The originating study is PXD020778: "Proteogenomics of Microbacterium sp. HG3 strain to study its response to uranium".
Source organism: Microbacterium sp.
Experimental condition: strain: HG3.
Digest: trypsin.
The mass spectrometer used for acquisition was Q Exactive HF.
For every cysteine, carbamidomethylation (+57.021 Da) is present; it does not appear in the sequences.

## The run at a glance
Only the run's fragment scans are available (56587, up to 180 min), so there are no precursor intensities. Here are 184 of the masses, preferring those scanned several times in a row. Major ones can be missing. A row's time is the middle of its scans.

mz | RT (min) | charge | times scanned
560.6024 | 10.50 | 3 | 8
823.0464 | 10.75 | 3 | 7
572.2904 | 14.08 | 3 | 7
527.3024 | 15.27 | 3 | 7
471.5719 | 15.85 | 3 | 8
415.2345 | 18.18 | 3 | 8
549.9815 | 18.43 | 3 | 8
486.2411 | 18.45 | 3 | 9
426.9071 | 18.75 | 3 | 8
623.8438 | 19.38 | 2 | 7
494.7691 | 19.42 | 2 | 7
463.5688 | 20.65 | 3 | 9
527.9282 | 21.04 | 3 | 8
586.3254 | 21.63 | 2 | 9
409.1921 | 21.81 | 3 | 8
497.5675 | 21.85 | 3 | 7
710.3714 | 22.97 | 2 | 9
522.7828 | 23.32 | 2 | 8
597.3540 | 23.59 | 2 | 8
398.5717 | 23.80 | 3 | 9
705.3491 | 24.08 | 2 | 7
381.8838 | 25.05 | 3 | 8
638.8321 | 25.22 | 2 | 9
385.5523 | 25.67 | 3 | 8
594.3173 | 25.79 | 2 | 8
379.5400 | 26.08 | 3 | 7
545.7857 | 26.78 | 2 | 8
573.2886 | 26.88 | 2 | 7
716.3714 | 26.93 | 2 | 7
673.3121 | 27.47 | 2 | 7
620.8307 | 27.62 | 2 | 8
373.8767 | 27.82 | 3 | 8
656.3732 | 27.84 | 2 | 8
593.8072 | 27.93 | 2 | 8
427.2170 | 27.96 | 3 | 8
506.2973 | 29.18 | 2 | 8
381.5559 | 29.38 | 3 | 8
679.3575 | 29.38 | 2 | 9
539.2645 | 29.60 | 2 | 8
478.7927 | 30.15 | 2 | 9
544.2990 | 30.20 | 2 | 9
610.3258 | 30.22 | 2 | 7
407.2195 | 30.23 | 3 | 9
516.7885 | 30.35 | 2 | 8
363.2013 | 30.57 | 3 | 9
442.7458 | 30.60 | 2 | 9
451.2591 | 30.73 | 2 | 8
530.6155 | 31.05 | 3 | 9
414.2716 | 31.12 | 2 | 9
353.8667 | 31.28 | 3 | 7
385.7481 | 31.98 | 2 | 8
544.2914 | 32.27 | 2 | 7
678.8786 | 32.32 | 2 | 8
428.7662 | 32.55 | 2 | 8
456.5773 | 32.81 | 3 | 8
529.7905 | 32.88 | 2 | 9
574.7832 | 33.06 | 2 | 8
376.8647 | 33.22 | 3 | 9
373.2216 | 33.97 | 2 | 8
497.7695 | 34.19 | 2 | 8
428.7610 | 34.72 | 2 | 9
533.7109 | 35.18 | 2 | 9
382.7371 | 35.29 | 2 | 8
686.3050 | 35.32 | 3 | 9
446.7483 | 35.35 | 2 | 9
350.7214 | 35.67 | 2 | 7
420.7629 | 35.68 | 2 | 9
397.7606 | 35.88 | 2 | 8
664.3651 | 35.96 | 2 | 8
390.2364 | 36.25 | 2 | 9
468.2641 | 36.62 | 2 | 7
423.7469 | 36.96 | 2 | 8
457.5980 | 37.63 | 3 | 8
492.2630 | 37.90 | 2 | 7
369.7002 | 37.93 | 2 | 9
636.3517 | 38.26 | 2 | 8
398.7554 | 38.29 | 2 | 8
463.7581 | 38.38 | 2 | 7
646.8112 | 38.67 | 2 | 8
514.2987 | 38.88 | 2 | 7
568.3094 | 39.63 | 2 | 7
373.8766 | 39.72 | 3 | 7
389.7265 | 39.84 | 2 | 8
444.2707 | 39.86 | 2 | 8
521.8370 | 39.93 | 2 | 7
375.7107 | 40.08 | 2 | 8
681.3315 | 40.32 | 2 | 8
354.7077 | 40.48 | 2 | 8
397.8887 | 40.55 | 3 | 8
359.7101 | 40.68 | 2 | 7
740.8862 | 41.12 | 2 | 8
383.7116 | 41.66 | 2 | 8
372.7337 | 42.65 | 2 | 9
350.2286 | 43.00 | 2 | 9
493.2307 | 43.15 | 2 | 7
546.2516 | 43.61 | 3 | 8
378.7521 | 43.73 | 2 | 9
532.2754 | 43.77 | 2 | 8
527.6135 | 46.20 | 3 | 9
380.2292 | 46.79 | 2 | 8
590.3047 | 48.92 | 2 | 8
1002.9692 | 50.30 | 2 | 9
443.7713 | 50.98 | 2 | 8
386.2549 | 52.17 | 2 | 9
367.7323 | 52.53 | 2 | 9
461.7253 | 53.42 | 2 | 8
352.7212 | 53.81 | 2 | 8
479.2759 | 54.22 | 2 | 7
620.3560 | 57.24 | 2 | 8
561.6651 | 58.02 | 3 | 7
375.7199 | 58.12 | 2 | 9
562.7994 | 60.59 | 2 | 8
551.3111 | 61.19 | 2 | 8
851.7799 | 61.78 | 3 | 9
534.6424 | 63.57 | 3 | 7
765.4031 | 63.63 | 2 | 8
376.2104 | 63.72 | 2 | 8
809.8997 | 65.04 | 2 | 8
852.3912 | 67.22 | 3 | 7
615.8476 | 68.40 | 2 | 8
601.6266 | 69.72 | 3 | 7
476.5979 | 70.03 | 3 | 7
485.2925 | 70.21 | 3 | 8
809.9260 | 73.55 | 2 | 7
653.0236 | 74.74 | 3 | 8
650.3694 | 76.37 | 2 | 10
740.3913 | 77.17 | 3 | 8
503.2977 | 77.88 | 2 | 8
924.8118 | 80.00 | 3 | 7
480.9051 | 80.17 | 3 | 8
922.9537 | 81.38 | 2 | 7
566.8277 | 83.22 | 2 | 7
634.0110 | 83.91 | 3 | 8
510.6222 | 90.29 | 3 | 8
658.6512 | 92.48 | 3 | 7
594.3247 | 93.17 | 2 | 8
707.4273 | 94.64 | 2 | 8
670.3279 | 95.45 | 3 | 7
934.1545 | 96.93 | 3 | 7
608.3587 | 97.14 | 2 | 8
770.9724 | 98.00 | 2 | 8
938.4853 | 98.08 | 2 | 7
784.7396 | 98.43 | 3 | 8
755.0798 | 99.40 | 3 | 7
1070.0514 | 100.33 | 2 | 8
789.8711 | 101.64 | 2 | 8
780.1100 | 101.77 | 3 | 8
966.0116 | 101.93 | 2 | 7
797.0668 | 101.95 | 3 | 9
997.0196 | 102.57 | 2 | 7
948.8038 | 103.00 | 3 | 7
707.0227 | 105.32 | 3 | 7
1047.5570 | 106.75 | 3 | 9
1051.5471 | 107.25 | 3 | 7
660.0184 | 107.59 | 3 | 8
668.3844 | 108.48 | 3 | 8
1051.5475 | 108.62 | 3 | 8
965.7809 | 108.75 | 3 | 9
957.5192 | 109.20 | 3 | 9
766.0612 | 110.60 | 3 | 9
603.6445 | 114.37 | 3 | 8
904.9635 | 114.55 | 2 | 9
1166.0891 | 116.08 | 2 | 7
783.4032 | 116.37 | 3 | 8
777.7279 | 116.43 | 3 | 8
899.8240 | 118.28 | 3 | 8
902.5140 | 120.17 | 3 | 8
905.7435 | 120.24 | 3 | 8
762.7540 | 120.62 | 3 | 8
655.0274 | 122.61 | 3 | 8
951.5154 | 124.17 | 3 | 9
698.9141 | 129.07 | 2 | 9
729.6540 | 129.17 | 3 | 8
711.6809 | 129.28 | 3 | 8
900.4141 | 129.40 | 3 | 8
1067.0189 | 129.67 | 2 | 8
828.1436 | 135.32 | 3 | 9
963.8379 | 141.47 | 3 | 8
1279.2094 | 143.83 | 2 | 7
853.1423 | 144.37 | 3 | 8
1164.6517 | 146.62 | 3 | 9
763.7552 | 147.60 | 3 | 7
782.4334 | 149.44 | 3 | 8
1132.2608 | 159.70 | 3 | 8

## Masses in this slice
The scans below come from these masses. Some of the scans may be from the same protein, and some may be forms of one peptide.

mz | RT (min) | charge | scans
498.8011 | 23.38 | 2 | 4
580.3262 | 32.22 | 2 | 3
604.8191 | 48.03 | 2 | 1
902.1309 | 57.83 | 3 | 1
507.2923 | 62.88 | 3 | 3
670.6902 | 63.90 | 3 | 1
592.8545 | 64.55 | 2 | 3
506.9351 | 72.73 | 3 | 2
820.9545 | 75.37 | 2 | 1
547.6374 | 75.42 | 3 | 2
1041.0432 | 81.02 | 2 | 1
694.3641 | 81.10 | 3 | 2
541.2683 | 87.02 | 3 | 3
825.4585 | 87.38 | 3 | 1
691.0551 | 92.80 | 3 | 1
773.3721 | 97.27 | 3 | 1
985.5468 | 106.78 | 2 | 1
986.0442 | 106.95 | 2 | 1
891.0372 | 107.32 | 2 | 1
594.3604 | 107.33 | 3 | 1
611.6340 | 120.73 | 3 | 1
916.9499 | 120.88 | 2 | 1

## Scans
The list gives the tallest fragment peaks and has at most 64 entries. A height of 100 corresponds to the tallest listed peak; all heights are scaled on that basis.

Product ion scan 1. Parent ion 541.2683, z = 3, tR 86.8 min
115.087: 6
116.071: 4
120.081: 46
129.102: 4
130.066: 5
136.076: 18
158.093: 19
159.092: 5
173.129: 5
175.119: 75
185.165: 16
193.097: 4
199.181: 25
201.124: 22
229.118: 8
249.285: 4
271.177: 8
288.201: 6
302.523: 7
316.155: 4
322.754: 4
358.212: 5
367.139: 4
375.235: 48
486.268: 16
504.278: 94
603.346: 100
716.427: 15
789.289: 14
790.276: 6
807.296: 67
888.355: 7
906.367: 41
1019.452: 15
Explained peaks: 175.119 -> y1 +R; 288.201 -> y2 +L; 375.235 -> y3 +S; 504.278 -> y4 +E; 158.093 -> y1-NH3; 271.177 -> y2-NH3; 358.212 -> y3-NH3; 486.268 -> y4-H2O; 115.087 -> a2; 173.129 -> internal SL-CO; 201.124 -> internal SL; 120.081 -> imm(F)
ID: AAQETFADQRESLR
Reliability: 0.35
Lower-ranked matches: none found
Source protein: ATP-binding protein (NS220_18675, A0A147EMR1, Microbacterium testaceum), if the peptide is right

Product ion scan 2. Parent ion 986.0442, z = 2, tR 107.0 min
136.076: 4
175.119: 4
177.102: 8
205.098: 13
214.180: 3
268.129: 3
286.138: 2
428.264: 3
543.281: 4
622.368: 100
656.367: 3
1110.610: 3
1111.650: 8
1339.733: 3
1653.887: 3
Explained peaks: 175.119 -> y1 +R; 428.264 -> y4 +PGV; 622.368 -> y6 +PP; 205.098 -> b2 +GF; 177.102 -> a2; 268.129 -> internal PST-H2O; 286.138 -> internal PST; 543.281 -> internal PSTGTV
ID: GFLPSTGTVLLFDPPPGVR selected as M+1
Reliability: 0.90
Lower-ranked matches: none found

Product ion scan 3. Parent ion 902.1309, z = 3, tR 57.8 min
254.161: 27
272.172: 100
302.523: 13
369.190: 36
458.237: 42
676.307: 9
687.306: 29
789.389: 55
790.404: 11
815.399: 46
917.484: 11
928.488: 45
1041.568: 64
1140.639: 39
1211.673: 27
Explained peaks: 272.172 -> y2 +PR; 458.237 -> y4 +GE; 687.306 -> y6 +ND; 815.399 -> y7 +K; 928.488 -> y8 +L; 1041.568 -> y9 +I; 1140.639 -> y10 +V; 1211.673 -> y11 +A; 254.161 -> b2 +RP; 369.190 -> b3 +D; 676.307 -> b6 +GSY; 789.389 -> b7 +I; 917.484 -> b8 +K
ID: RPDGSYIKFDENAAVILKNDGEPR
Reliability: 0.99
Lower-ranked matches: none found
Source protein: 50S ribosomal protein L14 (rplN, A0ACD4B3V3, Microbacterium maritypicum)

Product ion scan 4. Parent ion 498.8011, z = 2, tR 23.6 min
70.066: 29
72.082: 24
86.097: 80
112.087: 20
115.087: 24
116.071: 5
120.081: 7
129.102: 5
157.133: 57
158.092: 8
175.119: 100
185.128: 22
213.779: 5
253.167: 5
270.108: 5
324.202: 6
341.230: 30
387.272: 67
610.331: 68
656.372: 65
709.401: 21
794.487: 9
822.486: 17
Explained peaks: 175.119 -> y1 +R; 387.272 -> y3 +VI; 656.372 -> y6 +PGD; 185.128 -> b2 +AL; 341.230 -> b3 +R; 610.331 -> b6 +PGD; 709.401 -> b7 +V; 822.486 -> b8 +I; 158.092 -> y1-NH3; 324.202 -> b3-NH3; 157.133 -> a2; 794.487 -> a8; 270.108 -> internal PGD; 70.066 -> imm(P); 72.082 -> imm(V); 86.097 -> imm(L/I); 112.087 -> imm(R-NH3)
ID: ALRPGDVIR
Reliability: 0.99
Lower-ranked matches: none found
Source protein: Probable cytosol aminopeptidase (pepA, A0AAJ5VE59, Microbacterium maritypicum)

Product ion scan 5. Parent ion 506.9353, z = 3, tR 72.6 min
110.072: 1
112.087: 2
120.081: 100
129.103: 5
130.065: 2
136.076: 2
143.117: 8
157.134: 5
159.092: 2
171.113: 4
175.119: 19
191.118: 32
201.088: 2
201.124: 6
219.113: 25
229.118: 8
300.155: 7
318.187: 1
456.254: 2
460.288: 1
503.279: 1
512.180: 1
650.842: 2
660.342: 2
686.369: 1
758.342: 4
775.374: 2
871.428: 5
Explained peaks: 175.119 -> y1 +R; 660.342 -> y5; 775.374 -> y6 +D; 650.842 -> y11++; 686.369 -> y12++ +A; 219.113 -> b2 +FA; 318.187 -> b3 +V; 758.342 -> y6-NH3; 871.428 -> y7-NH3; 191.118 -> a2; 143.117 -> internal AV-CO; 171.113 -> internal AV; 201.088 -> internal EA; 201.124 -> internal VE-CO; 229.118 -> internal VE; 300.155 -> internal AVE; 112.087 -> imm(R-NH3); 120.081 -> imm(F)
ID: FAVEALIDEARER
Reliability: 0.99
Lower-ranked matches: none found

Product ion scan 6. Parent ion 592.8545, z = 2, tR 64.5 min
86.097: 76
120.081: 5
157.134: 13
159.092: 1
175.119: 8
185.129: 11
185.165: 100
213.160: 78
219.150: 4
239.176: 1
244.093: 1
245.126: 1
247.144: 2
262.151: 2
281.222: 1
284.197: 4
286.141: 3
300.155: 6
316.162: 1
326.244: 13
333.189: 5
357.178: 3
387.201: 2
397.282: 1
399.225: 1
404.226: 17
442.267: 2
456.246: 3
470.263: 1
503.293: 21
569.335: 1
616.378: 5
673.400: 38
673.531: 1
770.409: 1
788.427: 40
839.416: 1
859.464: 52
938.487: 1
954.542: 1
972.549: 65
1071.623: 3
Explained peaks: 175.119 -> y1 +R; 262.151 -> y2 +S; 333.189 -> y3 +A; 404.226 -> y4 +A; 503.293 -> y5 +V; 616.378 -> y6 +L; 673.400 -> y7 +G; 788.427 -> y8 +D; 859.464 -> y9 +A; 972.549 -> y10 +L; 1071.623 -> y11 +V; 213.160 -> b2 +LV; 326.244 -> b3 +L; 397.282 -> b4 +A; 569.335 -> b6 +DG; 245.126 -> y2-NH3; 316.162 -> y3-NH3; 387.201 -> y4-NH3; 770.409 -> y8-H2O; 954.542 -> y10-H2O; 185.165 -> a2; 157.134 -> internal LA-CO; 185.129 -> internal LA; 244.093 -> internal ADG; 284.197 -> internal VLA; 286.141 -> internal DGL; 300.155 -> internal LAD; 357.178 -> internal LADG; 399.225 -> internal VLAD; 86.097 -> imm(L/I)
ID: LVLADGLVAASR
Reliability: 0.99
Lower-ranked matches: none found
Source protein: Probable cytosol aminopeptidase (pepA, A0AAJ5VE59, Microbacterium maritypicum)

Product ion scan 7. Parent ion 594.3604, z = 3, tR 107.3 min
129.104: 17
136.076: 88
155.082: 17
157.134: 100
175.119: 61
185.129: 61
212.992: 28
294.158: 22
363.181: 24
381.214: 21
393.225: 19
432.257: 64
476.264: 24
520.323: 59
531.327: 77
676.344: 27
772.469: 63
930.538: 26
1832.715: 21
Explained peaks: 175.119 -> y1 +R; 432.257 -> y4 +SGL; 531.327 -> y5 +V; 772.469 -> y8 +GAL; 930.538 -> y10 +SA; 185.129 -> b2 +AI; 157.134 -> a2
ID: AIALNLGVVSAGALVSGLR
Reliability: 0.90
Lower-ranked matches: none found
Source protein: DUF4097 domain-containing protein (F6W70_11815, A0AAD3X0Q0, Microbacterium maritypicum)

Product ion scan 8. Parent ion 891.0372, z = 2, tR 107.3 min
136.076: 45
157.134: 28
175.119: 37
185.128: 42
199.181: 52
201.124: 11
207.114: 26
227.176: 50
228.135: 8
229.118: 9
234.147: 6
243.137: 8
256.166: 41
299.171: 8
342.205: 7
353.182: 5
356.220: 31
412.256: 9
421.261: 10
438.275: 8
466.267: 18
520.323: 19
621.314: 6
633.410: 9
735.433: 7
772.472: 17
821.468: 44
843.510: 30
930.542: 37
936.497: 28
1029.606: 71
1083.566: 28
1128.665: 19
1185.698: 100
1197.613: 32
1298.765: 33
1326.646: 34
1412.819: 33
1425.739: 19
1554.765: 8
The same neutral mass as scan 7, at another charge and at about the same time. The peaks in common include scan 7's b2, y1, y8 and y10.
Explained peaks: 175.119 -> y1 +R; 772.472 -> y8; 843.510 -> y9 +A; 930.542 -> y10 +S; 1029.606 -> y11 +V; 1128.665 -> y12 +V; 1185.698 -> y13 +G; 1298.765 -> y14 +L; 1412.819 -> y15 +N; 185.128 -> b2 +AI; 256.166 -> b3 +A; 466.267 -> b5-NH3; 735.433 -> b8-NH3; 157.134 -> a2; 228.135 -> internal LN; 299.171 -> internal ALN; 412.256 -> internal IALN
ID: AIALNLGVVSAGALVSGLR
Reliability: 0.99
Lower-ranked matches: none found
Source protein: DUF4097 domain-containing protein (F6W70_11815, A0AAD3X0Q0, Microbacterium maritypicum)
Likely co-fragmented peptide: ILEVENFDGMIVFVR (2+, m/z 890.97): 227.176 -> b2; 356.220 -> b3; 520.323 -> y4; 633.410 -> y5; 821.468 -> y7; 936.497 -> y8; 1083.566 -> y9; 1197.613 -> y10; 1326.646 -> y11; 1554.765 -> y13

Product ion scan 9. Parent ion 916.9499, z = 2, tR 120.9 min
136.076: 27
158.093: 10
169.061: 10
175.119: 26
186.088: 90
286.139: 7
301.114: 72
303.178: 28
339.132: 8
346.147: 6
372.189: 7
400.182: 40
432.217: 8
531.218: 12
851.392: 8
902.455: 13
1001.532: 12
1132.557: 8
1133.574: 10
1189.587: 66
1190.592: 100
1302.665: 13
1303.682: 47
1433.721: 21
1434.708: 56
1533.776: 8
Explained peaks: 175.119 -> y1 +R; 303.178 -> y2 +Q; 432.217 -> y3 +E; 902.455 -> y7; 1001.532 -> y8 +V; 1132.557 -> y9 +M; 1189.587 -> y10 +G; 1302.665 -> y11 +L; 1433.721 -> y12 +M; 186.088 -> b2 +NA; 301.114 -> b3 +D; 400.182 -> b4 +V; 531.218 -> b5 +M; 169.061 -> b2-NH3; 158.093 -> a2; 372.189 -> a4; 286.139 -> internal ADV
ID: NADVMLGMVEEIVEQR
Reliability: 0.99
Lower-ranked matches: none found
Source protein: Histidinol-phosphate transaminase (NMQ05_06555, A0ACD4B9I5, Microbacterium maritypicum)

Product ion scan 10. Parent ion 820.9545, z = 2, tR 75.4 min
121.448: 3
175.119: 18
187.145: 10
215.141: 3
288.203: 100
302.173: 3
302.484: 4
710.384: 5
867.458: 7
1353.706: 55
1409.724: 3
Explained peaks: 175.119 -> y1 +R; 288.203 -> y2 +L; 215.141 -> b2 +TL; 302.173 -> b3 +S; 1353.706 -> b12; 867.458 -> y7-NH3; 1409.724 -> y12-NH3; 187.145 -> a2; 710.384 -> internal PLRDDL
ID: TLSLNDLPLRDDLR
Reliability: 0.90
Lower-ranked matches: none found
Source protein: Histidinol-phosphate transaminase (NMQ05_06555, A0ACD4B9I5, Microbacterium maritypicum)

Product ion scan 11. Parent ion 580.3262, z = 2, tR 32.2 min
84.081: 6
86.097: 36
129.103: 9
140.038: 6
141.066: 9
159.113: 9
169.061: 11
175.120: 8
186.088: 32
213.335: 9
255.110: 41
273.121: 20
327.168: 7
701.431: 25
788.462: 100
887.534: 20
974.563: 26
Explained peaks: 175.120 -> y1 +R; 701.431 -> y7; 788.462 -> y8 +S; 887.534 -> y9 +V; 974.563 -> y10 +S; 186.088 -> b2 +AN; 273.121 -> b3 +S; 169.061 -> b2-NH3; 255.110 -> b3-H2O; 86.097 -> imm(L/I)
ID: ANSVSGGVTVLR
Reliability: 0.90
Lower-ranked matches: none found
Source protein: DUF4097 domain-containing protein (F6W70_11815, A0AAD3X0Q0, Microbacterium maritypicum)

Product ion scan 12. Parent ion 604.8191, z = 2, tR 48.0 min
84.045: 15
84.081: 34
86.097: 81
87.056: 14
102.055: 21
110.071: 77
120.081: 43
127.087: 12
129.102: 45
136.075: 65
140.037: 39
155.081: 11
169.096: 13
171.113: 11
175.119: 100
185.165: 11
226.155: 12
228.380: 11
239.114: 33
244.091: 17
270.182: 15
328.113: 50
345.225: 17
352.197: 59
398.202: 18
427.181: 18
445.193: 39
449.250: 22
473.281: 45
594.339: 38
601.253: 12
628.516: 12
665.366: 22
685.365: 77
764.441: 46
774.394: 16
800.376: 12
Explained peaks: 175.119 -> y1 +R; 594.339 -> y6; 665.366 -> y7 +A; 764.441 -> y8 +V; 445.193 -> b4; 328.113 -> b3-H2O; 427.181 -> b4-H2O; 102.055 -> a1; 270.182 -> internal VVA
ID: [Acetyl]-SDTVVAPPGAPR
Reliability: 0.90
Lower-ranked matches: none found

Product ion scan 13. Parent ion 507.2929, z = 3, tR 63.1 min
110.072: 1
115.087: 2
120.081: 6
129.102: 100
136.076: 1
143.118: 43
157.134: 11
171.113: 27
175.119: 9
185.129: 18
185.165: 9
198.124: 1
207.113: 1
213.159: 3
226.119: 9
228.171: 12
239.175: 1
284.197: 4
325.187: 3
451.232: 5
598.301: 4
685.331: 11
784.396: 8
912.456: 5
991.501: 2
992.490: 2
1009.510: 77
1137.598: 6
Explained peaks: 175.119 -> y1 +R; 451.232 -> y3 +FE; 226.119 -> y3++; 598.301 -> y4 +F; 685.331 -> y5 +S; 784.396 -> y6 +V; 912.456 -> y7 +Q; 1009.510 -> y8 +P; 1137.598 -> y9 +K; 171.113 -> b2 +VA; 284.197 -> b3 +L; 991.501 -> y8-H2O; 992.490 -> y8-NH3; 143.118 -> a2; 157.134 -> internal AL-CO; 185.129 -> internal AL; 185.165 -> internal LV-CO; 213.159 -> internal LV; 228.171 -> internal VK; 325.187 -> internal PQV; 120.081 -> imm(F)
ID: VALVKPQVSFFER
Reliability: 0.98
Lower-ranked matches: none found

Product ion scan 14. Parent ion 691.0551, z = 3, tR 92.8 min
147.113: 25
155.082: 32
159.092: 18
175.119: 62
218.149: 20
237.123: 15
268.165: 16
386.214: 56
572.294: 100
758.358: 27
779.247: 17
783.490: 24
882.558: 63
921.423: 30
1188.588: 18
Explained peaks: 175.119 -> y1 +R; 386.214 -> y3 +PN; 572.294 -> y4 +W; 758.358 -> y6 +AD; 921.423 -> y7 +Y; 1188.588 -> y10 +PGL; 783.490 -> b7; 882.558 -> b8 +V; 155.082 -> internal PG; 268.165 -> internal PGL; 159.092 -> imm(W)
ID: KLVILTDVPGLYADWPNR selected as M+1
Reliability: 0.90
Lower-ranked matches: none found

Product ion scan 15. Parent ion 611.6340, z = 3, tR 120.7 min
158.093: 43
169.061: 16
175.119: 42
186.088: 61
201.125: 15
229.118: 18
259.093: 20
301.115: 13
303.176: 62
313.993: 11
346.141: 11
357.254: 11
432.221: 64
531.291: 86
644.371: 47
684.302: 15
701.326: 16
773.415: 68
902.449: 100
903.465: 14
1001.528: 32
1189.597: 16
Same neutral mass as scan 9, in a different charge state and at about the same time. Recurring here: scan 9's b2, b3, y1, y2, y3, y7, y8 and y10.
Explained peaks: 175.119 -> y1 +R; 303.176 -> y2 +Q; 432.221 -> y3 +E; 531.291 -> y4 +V; 644.371 -> y5 +I; 773.415 -> y6 +E; 902.449 -> y7 +E; 1001.528 -> y8 +V; 1189.597 -> y10 +GM; 186.088 -> b2 +NA; 301.115 -> b3 +D; 701.326 -> b7; 169.061 -> b2-NH3; 684.302 -> b7-NH3; 158.093 -> a2; 201.125 -> internal VE-CO; 229.118 -> internal VE; 259.093 -> internal EE; 346.141 -> internal DVM
ID: NADVMLGMVEEIVEQR
Reliability: 0.99
Lower-ranked matches: none found
Source protein: Histidinol-phosphate transaminase (NMQ05_06555, A0ACD4B9I5, Microbacterium maritypicum)

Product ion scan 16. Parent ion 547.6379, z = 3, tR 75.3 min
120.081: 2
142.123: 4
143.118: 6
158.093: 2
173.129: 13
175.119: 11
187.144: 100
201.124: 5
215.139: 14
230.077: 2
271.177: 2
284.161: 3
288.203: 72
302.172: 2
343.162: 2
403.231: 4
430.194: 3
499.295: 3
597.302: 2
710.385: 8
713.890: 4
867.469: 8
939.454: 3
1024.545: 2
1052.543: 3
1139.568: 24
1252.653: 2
The same neutral mass as scan 10, at another charge and at about the same time. The peaks in common include that scan's b2, b3, y1 and y2.
Explained peaks: 175.119 -> y1 +R; 288.203 -> y2 +L; 403.231 -> y3 +D; 499.295 -> y8++; 713.890 -> y12++; 215.139 -> b2 +TL; 302.172 -> b3 +S; 158.093 -> y1-NH3; 271.177 -> y2-NH3; 867.469 -> y7-NH3; 284.161 -> b3-H2O; 187.144 -> a2; 173.129 -> internal LS-CO; 201.124 -> internal LS; 230.077 -> internal ND; 343.162 -> internal LND; 430.194 -> internal SLND; 597.302 -> internal PLRDD; 710.385 -> internal PLRDDL
ID: TLSLNDLPLRDDLR
Reliability: 0.90
Lower-ranked matches: none found
Source protein: Histidinol-phosphate transaminase (NMQ05_06555, A0ACD4B9I5, Microbacterium maritypicum)

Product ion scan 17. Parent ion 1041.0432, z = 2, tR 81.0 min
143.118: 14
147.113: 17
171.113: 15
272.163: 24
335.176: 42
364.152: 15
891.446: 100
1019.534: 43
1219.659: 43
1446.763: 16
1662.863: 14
Explained peaks: 147.113 -> y1 +K; 335.176 -> y3 +GM; 891.446 -> y9; 1019.534 -> y10 +K; 1219.659 -> y12 +SL; 1446.763 -> y15 +GGL; 1662.863 -> y17 +DT; 171.113 -> b2 +GI; 272.163 -> b3 +T; 143.118 -> a2; 364.152 -> internal TFD
ID: GITFDTGGLSLKPAASMVGMK
Reliability: 0.90
Lower-ranked matches: none found
Source protein: Probable cytosol aminopeptidase (pepA, A0AAJ5VE59, Microbacterium maritypicum)

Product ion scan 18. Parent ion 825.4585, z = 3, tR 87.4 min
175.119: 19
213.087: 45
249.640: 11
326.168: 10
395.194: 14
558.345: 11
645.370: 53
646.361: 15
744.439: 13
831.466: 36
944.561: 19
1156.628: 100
Explained peaks: 175.119 -> y1 +R; 558.345 -> y5; 645.370 -> y6 +S; 744.439 -> y7 +V; 831.466 -> y8 +S; 944.561 -> y9 +L; 1156.628 -> y11 +PD; 213.087 -> internal PD
ID: SKLGSLYANIGLTPDLSVSAQLAR
Reliability: 0.90
Lower-ranked matches: none found
Source protein: Enoyl-CoA hydratase/isomerase family protein (PWF71_04075, A0AAJ6AQ29, Microbacterium maritypicum)

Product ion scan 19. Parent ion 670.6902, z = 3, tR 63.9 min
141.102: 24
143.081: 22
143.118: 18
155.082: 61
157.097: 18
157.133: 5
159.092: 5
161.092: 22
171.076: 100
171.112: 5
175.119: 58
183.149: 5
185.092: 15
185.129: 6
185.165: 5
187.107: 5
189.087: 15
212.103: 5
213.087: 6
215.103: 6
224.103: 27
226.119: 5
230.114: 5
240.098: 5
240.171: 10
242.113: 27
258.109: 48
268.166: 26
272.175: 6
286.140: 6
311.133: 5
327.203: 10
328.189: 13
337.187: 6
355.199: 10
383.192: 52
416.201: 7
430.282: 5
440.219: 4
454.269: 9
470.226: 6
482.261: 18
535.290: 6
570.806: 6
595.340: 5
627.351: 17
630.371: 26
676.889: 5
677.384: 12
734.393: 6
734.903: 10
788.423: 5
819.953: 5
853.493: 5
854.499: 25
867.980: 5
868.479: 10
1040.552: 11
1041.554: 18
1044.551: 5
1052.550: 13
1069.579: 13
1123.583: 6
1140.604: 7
Explained peaks: 175.119 -> y1 +R; 430.282 -> y3 +VR; 630.371 -> y5 +AE; 1069.579 -> y9; 535.290 -> y9++; 1140.604 -> y10 +A; 570.806 -> y10++; 627.351 -> y11++ +I; 676.889 -> y12++ +V; 734.393 -> y13++ +D; 867.980 -> y16++ +PGL; 189.087 -> b2 +ST; 1052.550 -> y9-NH3; 1123.583 -> y10-NH3; 171.076 -> b2-H2O; 258.109 -> b3-H2O; 161.092 -> a2; 224.103 -> internal SPG-H2O; 242.113 -> internal SPG; 268.166 -> internal PGL; 286.140 -> internal TSP; 328.189 -> internal LDV; 355.199 -> internal SPGL; 383.192 -> internal PGLD; 482.261 -> internal PGLDV; 595.340 -> internal PGLDVI
ID: STSPGLDVIAPLNDAEVRR
Reliability: 0.99
Lower-ranked matches: none found

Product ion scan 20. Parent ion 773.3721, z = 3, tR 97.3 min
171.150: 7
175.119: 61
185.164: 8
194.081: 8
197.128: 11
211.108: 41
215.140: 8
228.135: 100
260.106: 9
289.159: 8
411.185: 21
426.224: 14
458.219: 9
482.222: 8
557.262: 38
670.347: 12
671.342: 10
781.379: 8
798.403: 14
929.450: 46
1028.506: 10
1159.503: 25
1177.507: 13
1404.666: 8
Explained peaks: 175.119 -> y1 +R; 289.159 -> y3 +GG; 426.224 -> y4 +H; 557.262 -> y5 +M; 670.347 -> y6 +L; 798.403 -> y7 +Q; 929.450 -> y8 +M; 1028.506 -> y9 +V; 411.185 -> b4; 482.222 -> b5 +A; 1177.507 -> b12; 781.379 -> y7-NH3; 1159.503 -> b12-H2O; 197.128 -> a2; 215.140 -> internal TI; 260.106 -> internal MQ
ID: [Gln->pyro-Glu]-QIADAVHDEGGTIVMQLMHGGR
Reliability: 0.99
Lower-ranked matches: none found

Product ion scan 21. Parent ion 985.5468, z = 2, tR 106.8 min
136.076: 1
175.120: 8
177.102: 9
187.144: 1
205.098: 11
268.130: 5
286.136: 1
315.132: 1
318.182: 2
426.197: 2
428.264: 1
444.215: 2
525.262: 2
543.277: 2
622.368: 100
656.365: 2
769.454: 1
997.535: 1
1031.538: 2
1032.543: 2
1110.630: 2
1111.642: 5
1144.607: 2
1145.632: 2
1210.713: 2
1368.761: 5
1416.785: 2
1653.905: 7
Explained peaks: 175.120 -> y1 +R; 428.264 -> y4 +PGV; 622.368 -> y6 +PP; 997.535 -> y9 +LFD; 1110.630 -> y10 +L; 205.098 -> b2 +GF; 318.182 -> b3 +L; 177.102 -> a2; 543.277 -> internal PSTGTV
ID: GFLPSTGTVLLFDPPPGVR
Reliability: 0.90
Lower-ranked matches: none found

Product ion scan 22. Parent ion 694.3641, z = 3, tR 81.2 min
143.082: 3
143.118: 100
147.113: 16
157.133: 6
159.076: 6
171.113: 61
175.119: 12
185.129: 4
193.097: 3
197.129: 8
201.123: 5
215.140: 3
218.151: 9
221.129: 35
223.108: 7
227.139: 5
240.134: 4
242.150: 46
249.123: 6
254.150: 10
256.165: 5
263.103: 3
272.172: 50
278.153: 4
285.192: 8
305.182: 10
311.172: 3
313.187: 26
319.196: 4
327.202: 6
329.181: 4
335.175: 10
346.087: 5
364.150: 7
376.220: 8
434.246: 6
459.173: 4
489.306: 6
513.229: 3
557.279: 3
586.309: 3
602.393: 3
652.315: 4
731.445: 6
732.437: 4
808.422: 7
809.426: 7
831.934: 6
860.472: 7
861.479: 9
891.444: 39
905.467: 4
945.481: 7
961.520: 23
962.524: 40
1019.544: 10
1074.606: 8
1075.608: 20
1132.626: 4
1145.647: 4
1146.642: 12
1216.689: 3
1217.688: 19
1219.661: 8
The same neutral mass as scan 17, in a different charge state and at about the same time. Shared peaks include scan 17's b2, y1, y3, y9, y10 and y12.
Explained peaks: 147.113 -> y1 +K; 278.153 -> y2 +M; 335.175 -> y3 +G; 434.246 -> y4 +V; 652.315 -> y6 +SM; 891.444 -> y9 +PAA; 1019.544 -> y10 +K; 1132.626 -> y11 +L; 1219.661 -> y12 +S; 831.934 -> y17++; 905.467 -> y18++ +F; 171.113 -> b2 +GI; 254.150 -> b3-H2O; 143.118 -> a2; 240.134 -> internal PAA; 329.181 -> internal TGGL; 364.150 -> internal TFD; 557.279 -> internal PAASMV
ID: GITFDTGGLSLKPAASMVGMK
Reliability: 0.99
Lower-ranked matches: none found
Source protein: Probable cytosol aminopeptidase (pepA, A0AAJ5VE59, Microbacterium maritypicum)

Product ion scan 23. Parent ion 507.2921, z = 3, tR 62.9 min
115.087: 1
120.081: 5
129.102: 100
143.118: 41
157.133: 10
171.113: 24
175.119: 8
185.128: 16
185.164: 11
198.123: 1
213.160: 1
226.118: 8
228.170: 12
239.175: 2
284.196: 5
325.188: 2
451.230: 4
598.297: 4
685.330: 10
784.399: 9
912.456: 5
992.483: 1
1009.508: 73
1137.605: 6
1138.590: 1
Same precursor as scan 13 and at about the same time. The peaks in common include scan 13's y3, y3++, y4, y5, y6, y7, y8 and y9.
Explained peaks: 175.119 -> y1 +R; 451.230 -> y3 +FE; 226.118 -> y3++; 598.297 -> y4 +F; 685.330 -> y5 +S; 784.399 -> y6 +V; 912.456 -> y7 +Q; 1009.508 -> y8 +P; 1137.605 -> y9 +K; 171.113 -> b2 +VA; 284.196 -> b3 +L; 992.483 -> y8-NH3; 143.118 -> a2; 157.133 -> internal AL-CO; 185.128 -> internal AL; 185.164 -> internal LV-CO; 213.160 -> internal LV; 228.170 -> internal VK; 325.188 -> internal PQV; 120.081 -> imm(F)
ID: VALVKPQVSFFER
Reliability: 0.98
Lower-ranked matches: none found

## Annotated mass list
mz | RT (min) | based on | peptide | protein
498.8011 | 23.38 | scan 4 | ALRPGDVIR | pepA
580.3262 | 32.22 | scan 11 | ANSVSGGVTVLR | DUF4097 domain-containing protein (A0AAD3X0Q0)
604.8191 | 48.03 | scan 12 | [Acetyl]-SDTVVAPPGAPR | -
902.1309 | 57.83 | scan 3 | RPDGSYIKFDENAAVILKNDGEPR | rplN
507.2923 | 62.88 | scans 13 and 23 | VALVKPQVSFFER | -
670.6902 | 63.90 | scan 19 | STSPGLDVIAPLNDAEVRR | -
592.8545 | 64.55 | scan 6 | LVLADGLVAASR | pepA
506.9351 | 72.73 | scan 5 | FAVEALIDEARER | -
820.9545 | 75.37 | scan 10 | TLSLNDLPLRDDLR | Histidinol-phosphate transaminase (A0ACD4B9I5)
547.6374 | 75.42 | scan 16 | TLSLNDLPLRDDLR | Histidinol-phosphate transaminase (A0ACD4B9I5)
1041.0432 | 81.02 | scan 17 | GITFDTGGLSLKPAASMVGMK | pepA
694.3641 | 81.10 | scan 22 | GITFDTGGLSLKPAASMVGMK | pepA
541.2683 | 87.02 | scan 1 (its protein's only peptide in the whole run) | AAQETFADQRESLR (only a guess) | ATP-binding protein (A0A147EMR1), if the peptide is right (rests on one peptide)
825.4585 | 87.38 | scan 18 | SKLGSLYANIGLTPDLSVSAQLAR | Enoyl-CoA hydratase/isomerase family protein (A0AAJ6AQ29)
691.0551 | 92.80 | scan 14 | KLVILTDVPGLYADWPNR selected as M+1 | -
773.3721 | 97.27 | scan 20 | [Gln->pyro-Glu]-QIADAVHDEGGTIVMQLMHGGR | -
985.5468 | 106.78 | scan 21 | GFLPSTGTVLLFDPPPGVR | -
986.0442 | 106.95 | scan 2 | GFLPSTGTVLLFDPPPGVR selected as M+1 | -
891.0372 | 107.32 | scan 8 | AIALNLGVVSAGALVSGLR | DUF4097 domain-containing protein (A0AAD3X0Q0)
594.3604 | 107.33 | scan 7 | AIALNLGVVSAGALVSGLR | DUF4097 domain-containing protein (A0AAD3X0Q0)
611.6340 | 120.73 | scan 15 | NADVMLGMVEEIVEQR | Histidinol-phosphate transaminase (A0ACD4B9I5)
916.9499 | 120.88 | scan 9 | NADVMLGMVEEIVEQR | Histidinol-phosphate transaminase (A0ACD4B9I5)

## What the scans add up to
- Scans 4, 6, 17 and 22: 3 peptides of Probable cytosol aminopeptidase (pepA, A0AAJ5VE59, Microbacterium maritypicum). These scans cover residues 246-266, 306-314 and 332-343 of its 490 residues.
- Scans 7, 8 and 11: 2 peptides of DUF4097 domain-containing protein (F6W70_11815, A0AAD3X0Q0, Microbacterium maritypicum). These scans cover residues 98-116 and 254-265 of its 279 residues.
- Scans 9, 10, 15 and 16: 2 peptides of Histidinol-phosphate transaminase (NMQ05_06555, A0ACD4B9I5, Microbacterium maritypicum). These scans cover residues 2-15 and 269-284 of its 361 residues.